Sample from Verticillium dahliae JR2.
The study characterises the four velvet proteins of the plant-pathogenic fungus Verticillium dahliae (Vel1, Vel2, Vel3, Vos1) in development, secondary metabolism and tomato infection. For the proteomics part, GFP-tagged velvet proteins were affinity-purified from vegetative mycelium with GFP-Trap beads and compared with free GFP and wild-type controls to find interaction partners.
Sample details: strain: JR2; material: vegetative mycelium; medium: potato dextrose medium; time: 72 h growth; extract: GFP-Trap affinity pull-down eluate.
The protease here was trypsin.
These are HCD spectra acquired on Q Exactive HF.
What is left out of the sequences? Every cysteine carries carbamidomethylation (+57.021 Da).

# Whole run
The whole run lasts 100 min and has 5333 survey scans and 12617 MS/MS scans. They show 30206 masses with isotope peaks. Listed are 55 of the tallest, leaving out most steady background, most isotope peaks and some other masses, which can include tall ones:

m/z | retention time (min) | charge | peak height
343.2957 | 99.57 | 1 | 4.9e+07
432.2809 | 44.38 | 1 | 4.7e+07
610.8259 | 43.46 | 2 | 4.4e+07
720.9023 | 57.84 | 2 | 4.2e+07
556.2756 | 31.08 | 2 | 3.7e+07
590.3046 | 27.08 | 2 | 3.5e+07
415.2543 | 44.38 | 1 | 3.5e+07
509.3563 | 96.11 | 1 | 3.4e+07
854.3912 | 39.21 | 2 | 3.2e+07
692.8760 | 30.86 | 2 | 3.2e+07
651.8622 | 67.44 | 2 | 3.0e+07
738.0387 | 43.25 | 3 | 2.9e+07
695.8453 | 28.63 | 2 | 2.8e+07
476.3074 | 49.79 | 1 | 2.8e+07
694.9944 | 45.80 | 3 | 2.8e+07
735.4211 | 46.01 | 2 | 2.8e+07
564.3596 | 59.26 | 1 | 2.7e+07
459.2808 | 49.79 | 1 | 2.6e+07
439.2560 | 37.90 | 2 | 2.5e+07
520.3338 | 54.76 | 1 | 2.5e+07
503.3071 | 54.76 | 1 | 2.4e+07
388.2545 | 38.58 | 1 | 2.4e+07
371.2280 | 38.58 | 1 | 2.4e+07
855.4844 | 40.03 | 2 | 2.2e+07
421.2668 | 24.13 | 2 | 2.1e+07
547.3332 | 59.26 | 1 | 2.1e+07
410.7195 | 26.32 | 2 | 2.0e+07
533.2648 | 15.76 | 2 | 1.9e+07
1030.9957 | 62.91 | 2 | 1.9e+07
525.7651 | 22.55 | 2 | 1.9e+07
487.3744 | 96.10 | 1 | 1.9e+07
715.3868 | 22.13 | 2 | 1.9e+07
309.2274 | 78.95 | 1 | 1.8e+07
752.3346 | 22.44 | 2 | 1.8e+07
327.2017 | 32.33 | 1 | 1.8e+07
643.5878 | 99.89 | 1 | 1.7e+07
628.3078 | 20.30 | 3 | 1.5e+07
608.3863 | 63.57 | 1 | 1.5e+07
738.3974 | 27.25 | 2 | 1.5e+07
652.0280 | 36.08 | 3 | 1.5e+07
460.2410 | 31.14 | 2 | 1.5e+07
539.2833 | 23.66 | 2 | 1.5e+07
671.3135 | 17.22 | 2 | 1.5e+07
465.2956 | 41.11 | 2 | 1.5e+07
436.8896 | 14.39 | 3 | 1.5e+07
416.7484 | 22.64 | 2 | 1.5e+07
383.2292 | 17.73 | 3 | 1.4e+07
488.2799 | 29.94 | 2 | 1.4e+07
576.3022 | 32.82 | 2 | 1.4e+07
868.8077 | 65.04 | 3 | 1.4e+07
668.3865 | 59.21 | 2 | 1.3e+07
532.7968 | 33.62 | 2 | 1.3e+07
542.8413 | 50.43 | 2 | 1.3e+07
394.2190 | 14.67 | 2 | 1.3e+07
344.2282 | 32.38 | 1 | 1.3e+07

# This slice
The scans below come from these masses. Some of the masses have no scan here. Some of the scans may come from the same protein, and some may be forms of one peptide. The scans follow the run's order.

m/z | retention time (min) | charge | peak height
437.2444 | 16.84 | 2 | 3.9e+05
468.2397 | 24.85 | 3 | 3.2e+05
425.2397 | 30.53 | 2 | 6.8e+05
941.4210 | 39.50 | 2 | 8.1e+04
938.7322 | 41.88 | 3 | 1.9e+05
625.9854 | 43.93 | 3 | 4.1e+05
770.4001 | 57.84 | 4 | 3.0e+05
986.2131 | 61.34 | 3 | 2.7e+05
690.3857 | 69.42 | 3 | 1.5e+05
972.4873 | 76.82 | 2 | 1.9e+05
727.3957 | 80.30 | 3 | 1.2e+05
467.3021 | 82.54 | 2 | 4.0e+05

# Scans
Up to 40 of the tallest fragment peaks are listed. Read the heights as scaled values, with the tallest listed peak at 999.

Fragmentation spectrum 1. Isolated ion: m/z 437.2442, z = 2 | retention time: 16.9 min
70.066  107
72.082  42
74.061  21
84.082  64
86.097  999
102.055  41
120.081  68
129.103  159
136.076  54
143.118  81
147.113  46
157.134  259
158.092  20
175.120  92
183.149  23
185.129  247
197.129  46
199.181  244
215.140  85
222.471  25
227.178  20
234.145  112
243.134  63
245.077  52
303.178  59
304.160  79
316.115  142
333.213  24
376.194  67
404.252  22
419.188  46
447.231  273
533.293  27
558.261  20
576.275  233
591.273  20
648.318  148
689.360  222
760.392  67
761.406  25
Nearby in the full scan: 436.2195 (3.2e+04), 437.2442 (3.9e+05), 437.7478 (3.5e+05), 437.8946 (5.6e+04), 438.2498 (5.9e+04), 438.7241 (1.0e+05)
Leading candidate: LALEASNR
Estimated probability: 99%
Also possible: none
Protein: asparagine synthase (glutamine-hydrolyzing) (BJF96_g2587, A0A2J8E0F2)
Ion assignments: 175.120 = y1, 376.194 = y3, 447.231 = y4, 576.275 = y5, 689.360 = y6, 760.392 = y7, 185.129 = b2, 158.092 = y1-NH3, 558.261 = y5-H2O, 157.134 = a2, 215.140 = int. LE-CO, 243.134 = int. LE, 86.097 = immonium L/I, 102.055 = immonium E

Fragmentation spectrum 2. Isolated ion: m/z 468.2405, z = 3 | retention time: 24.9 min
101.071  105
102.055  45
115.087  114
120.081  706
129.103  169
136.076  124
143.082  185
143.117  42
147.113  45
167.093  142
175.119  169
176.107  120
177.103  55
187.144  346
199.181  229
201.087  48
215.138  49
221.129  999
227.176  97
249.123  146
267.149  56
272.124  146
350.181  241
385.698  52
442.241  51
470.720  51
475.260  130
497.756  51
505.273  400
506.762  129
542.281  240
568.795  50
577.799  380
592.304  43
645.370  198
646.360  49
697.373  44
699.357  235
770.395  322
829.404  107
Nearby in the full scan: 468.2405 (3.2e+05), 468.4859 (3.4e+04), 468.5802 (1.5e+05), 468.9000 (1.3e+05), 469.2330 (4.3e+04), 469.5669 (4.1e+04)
Leading candidate: no confident match

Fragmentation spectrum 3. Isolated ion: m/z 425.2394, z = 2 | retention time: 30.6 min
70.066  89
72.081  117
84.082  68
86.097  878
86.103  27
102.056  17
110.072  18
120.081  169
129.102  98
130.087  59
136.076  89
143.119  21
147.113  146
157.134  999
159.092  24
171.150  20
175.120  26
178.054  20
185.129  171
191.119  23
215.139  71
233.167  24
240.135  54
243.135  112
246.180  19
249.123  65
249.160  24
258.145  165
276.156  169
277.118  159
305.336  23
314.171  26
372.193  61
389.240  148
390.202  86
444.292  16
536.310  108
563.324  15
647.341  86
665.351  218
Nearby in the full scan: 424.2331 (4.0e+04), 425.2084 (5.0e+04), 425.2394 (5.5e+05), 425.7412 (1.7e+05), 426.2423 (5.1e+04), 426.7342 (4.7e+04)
Leading candidate: AIEFLEK
Estimated probability: 99%
Also possible: none
Protein: Uncharacterized protein (BJF96_g444, A0A2J8DS03)
Ion assignments: 147.113 = y1, 276.156 = y2, 389.240 = y3, 536.310 = y4, 665.351 = y5, 185.129 = b2, 314.171 = b3, 129.102 = y1-H2O, 130.087 = y1-NH3, 258.145 = y2-H2O, 647.341 = y5-H2O, 157.134 = a2, 215.139 = int. IE-CO, 243.135 = int. IE, 249.123 = int. EF-CO, 277.118 = int. EF, 372.193 = int. IEF-H2O, 390.202 = int. IEF, 84.082 = immonium K-NH3, 86.097 = immonium L/I, 102.056 = immonium E, 120.081 = immonium F

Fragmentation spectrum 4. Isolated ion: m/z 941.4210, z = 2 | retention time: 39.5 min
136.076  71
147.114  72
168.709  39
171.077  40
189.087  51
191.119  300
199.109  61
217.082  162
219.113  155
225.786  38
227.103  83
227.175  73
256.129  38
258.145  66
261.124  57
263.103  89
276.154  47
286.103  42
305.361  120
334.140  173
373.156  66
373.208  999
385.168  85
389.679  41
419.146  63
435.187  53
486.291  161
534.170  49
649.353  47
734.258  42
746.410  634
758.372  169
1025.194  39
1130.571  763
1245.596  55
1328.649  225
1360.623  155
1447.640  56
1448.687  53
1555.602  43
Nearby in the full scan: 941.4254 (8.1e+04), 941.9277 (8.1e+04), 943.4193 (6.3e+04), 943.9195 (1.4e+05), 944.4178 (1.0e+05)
Leading candidate: AFDTSDDPSAEPYLPEK
Estimated probability: 99%
Also possible: none
Protein: asparagine synthase (glutamine-hydrolyzing) (BJF96_g2587, A0A2J8E0F2)
Ion assignments: 147.114 = y1, 276.154 = y2, 373.208 = y3, 486.291 = y4, 649.353 = y5, 746.410 = y6, 1130.571 = y10, 1245.596 = y11, 1360.623 = y12, 1447.640 = y13, 219.113 = b2, 334.140 = b3, 435.187 = b4, 258.145 = y2-H2O, 734.258 = b7-H2O, 191.119 = a2, 171.077 = int. TS-H2O, 189.087 = int. TS, 199.109 = int. EP-CO, 217.082 = int. DT, 227.103 = int. EP, 256.129 = int. PSA, 261.124 = int. PY, 263.103 = int. FD, 385.168 = int. PSAE, 136.076 = immonium Y

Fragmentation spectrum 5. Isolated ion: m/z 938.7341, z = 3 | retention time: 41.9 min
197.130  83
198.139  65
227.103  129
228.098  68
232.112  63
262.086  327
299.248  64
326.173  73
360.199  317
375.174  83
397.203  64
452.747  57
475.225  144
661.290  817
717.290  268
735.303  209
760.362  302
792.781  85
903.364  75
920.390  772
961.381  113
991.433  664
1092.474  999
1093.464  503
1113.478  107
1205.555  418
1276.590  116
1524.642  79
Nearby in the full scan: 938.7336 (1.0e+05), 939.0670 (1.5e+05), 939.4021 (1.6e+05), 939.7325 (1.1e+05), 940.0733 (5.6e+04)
Leading candidate: TCISDGTPEVACSCALTACVGEDNAR
Estimated probability: 99%
Also possible: none
Protein: Extracellular membrane protein CFEM domain-containing protein (BJF96_g4785, A0A2J8FLV2)
Ion assignments: 360.199 = y3, 475.225 = y4, 661.290 = y6, 760.362 = y7, 920.390 = y8, 991.433 = y9, 1092.474 = y10, 1205.555 = y11, 1276.590 = y12, 262.086 = b2, 375.174 = b3, 735.303 = b7, 961.381 = b9, 903.364 = y8-NH3, 717.290 = b7-H2O, 1113.478 = b11-H2O, 227.103 = int. PE, 326.173 = int. PEV

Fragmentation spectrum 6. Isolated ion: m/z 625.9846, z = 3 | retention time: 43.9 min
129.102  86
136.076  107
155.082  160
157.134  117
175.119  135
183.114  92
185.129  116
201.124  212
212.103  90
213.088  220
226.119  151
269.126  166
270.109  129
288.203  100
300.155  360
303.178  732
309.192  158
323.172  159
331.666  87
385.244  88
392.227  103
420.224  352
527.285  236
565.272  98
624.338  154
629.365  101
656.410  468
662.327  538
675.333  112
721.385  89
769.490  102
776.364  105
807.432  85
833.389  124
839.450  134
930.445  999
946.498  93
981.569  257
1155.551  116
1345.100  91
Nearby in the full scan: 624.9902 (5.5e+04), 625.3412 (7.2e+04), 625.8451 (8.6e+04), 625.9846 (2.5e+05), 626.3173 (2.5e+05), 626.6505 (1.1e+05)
Leading candidate: LADINPPPQPGNPFDQR
Estimated probability: 99%
Also possible: none
Protein: Uncharacterized protein (BJF96_g444, A0A2J8DS03)
Ion assignments: 175.119 = y1, 303.178 = y2, 565.272 = y4, 662.327 = y5, 331.666 = y5++, 776.364 = y6, 833.389 = y7, 930.445 = y8, 1155.551 = y10, 675.333 = y12++, 185.129 = b2, 300.155 = b3, 527.285 = b5, 624.338 = b6, 721.385 = b7, 946.498 = b9, 157.134 = a2, 155.082 = int. PG, 212.103 = int. NP, 226.119 = int. PQ, 269.126 = int. PGN, 323.172 = int. PPQ, 420.224 = int. PPPQ

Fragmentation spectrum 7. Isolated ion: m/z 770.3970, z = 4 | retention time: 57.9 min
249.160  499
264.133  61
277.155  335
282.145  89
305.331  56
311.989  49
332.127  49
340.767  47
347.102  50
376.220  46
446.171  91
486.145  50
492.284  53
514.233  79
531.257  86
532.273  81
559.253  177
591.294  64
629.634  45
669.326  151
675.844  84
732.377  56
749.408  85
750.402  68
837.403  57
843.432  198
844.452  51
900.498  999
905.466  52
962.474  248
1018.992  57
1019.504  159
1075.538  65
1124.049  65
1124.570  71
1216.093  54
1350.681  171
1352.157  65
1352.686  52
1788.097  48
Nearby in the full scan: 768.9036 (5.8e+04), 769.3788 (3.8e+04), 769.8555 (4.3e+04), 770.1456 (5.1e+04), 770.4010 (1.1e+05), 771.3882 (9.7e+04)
Leading candidate: YIVSSPPSPLSEEDILFQIGHVHEQQK isolated at M+1
Estimated probability: 90%
Also possible: none
Protein: Uncharacterized protein (BJF96_g444, A0A2J8DS03)
Ion assignments: 532.273 = y4, 669.326 = y5, 905.466 = y7, 962.474 = y8, 1350.681 = y11, 675.844 = y11++, 732.377 = y12++, 1018.992 = y17++, 1075.538 = y18++, 1124.049 = y19++, 1216.093 = y21++, 843.432 = y22+++, 277.155 = b2, 376.220 = b3, 750.402 = y6-H2O, 249.160 = a2, 264.133 = int. SPP-H2O, 282.145 = int. SPP

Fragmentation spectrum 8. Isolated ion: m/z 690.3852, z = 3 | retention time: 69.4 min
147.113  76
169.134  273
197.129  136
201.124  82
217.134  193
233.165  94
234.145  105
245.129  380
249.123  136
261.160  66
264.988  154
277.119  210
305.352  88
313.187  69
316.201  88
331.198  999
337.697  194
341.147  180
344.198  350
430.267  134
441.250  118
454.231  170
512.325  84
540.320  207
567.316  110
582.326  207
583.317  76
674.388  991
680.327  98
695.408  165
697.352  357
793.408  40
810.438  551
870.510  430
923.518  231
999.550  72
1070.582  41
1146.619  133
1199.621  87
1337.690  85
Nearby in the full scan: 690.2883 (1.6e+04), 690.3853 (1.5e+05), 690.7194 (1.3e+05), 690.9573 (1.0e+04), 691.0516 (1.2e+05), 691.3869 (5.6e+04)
Leading candidate: DIKPENILFEPVPFVPSK
Estimated probability: 99%
Also possible: none
Protein: Protein kinase domain-containing protein (BJF96_g791, A0A2J8DPN8)
Ion assignments: 147.113 = y1, 234.145 = y2, 331.198 = y3, 430.267 = y4, 674.388 = y6, 337.697 = y6++, 870.510 = y8, 999.550 = y9, 1146.619 = y10, 697.352 = b6, 810.438 = b7, 923.518 = b8, 1070.582 = b9, 1199.621 = b10, 313.187 = y3-H2O, 680.327 = b6-NH3, 793.408 = b7-NH3, 201.124 = a2, 169.134 = int. PV-CO, 197.129 = int. PV, 217.134 = int. PF-CO, 233.165 = int. LF-CO, 245.129 = int. PF, 249.123 = int. FE-CO, 261.160 = int. LF, 277.119 = int. FE, 341.147 = int. PEN, 344.198 = int. VPF, 441.250 = int. PVPF, 454.231 = int. PENI, 540.320 = int. PVPFV, 567.316 = int. PENIL

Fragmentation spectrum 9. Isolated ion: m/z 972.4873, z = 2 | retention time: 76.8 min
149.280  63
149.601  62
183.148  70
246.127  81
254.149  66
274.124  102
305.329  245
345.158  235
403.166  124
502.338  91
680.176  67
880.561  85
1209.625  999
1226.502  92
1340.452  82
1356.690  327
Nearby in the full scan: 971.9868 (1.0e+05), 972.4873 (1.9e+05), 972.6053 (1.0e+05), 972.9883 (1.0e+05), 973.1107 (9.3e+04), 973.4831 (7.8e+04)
Leading candidate: ALCLEFPQFGYDILTR isolated at M+1
Estimated probability: 90%
Also possible: none
Protein: BTB domain-containing protein (VDGE_03691, A0A444RKM6)
Ion assignments: 502.338 = y4, 1209.625 = y10, 1356.690 = y11, 345.158 = b3, 246.127 = int. LC-CO, 274.124 = int. LC, 403.166 = int. CLE

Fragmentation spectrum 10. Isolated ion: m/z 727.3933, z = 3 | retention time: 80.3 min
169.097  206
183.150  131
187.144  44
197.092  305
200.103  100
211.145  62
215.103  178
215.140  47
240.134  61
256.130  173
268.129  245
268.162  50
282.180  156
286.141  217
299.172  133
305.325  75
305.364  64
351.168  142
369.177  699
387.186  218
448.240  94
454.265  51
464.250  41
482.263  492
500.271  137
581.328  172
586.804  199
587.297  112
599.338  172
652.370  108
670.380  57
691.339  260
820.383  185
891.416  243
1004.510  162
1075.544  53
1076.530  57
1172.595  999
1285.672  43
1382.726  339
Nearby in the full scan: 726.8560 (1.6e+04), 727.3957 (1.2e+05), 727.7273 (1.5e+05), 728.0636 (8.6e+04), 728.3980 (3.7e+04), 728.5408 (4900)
Leading candidate: [Acetyl]-ATATIVAQPLPALAEGWTAEK
Estimated probability: 99%
Also possible: none
Protein: J domain-containing protein (BJF96_g3646, A0A2J8DTF0)
Ion assignments: 448.240 = y4, 691.339 = y6, 820.383 = y7, 891.416 = y8, 1004.510 = y9, 1075.544 = y10, 1172.595 = y11, 586.804 = y11++, 1285.672 = y12, 1382.726 = y13, 215.103 = b2, 286.141 = b3, 387.186 = b4, 500.271 = b5, 599.338 = b6, 670.380 = b7, 197.092 = b2-H2O, 268.129 = b3-H2O, 369.177 = b4-H2O, 482.263 = b5-H2O, 581.328 = b6-H2O, 652.370 = b7-H2O, 169.097 = int. PA, 183.150 = int. PL-CO, 187.144 = int. TI-CO, 200.103 = int. AQ, 211.145 = int. PL, 215.140 = int. TI, 282.180 = int. LPA, 299.172 = int. VAQ

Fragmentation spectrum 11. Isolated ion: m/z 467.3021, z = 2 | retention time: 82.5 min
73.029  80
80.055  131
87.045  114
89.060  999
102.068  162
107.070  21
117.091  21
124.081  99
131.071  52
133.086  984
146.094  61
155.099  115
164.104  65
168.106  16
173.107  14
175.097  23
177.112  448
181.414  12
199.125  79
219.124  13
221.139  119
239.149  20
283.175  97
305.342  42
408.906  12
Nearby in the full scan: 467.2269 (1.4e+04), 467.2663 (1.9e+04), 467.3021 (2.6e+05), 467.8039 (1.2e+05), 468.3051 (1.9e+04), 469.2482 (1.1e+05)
Leading candidate: no reliable match

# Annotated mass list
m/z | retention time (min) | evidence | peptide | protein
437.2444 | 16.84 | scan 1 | LALEASNR | asparagine synthase (glutamine-hydrolyzing) (A0A2J8E0F2)
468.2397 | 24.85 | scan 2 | unknown | -
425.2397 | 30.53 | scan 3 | AIEFLEK | Uncharacterized protein (A0A2J8DS03)
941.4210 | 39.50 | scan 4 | AFDTSDDPSAEPYLPEK | asparagine synthase (glutamine-hydrolyzing) (A0A2J8E0F2)
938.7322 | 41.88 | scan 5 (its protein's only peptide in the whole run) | TCISDGTPEVACSCALTACVGEDNAR | Extracellular membrane protein CFEM domain-containing protein (A0A2J8FLV2) (rests on one peptide)
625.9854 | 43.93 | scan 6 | LADINPPPQPGNPFDQR | Uncharacterized protein (A0A2J8DS03)
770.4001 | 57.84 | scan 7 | YIVSSPPSPLSEEDILFQIGHVHEQQK isolated at M+1 | Uncharacterized protein (A0A2J8DS03)
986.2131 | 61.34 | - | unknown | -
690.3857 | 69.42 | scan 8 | DIKPENILFEPVPFVPSK | Protein kinase domain-containing protein (A0A2J8DPN8)
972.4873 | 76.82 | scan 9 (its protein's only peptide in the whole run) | ALCLEFPQFGYDILTR isolated at M+1 | BTB domain-containing protein (A0A444RKM6) (rests on one peptide)
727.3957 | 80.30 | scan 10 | [Acetyl]-ATATIVAQPLPALAEGWTAEK | J domain-containing protein (A0A2J8DTF0)
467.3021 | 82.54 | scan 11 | unknown | -

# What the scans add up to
- Scans 1 and 4: 2 peptides of asparagine synthase (glutamine-hydrolyzing) (BJF96_g2587, A0A2J8E0F2). These scans cover residues 258-265 and 470-486 of its 584 residues.
- Scans 3, 6 and 7: 3 peptides of Uncharacterized protein (BJF96_g444, A0A2J8DS03). These scans cover residues 202-228, 271-277 and 465-481 of its 892 residues.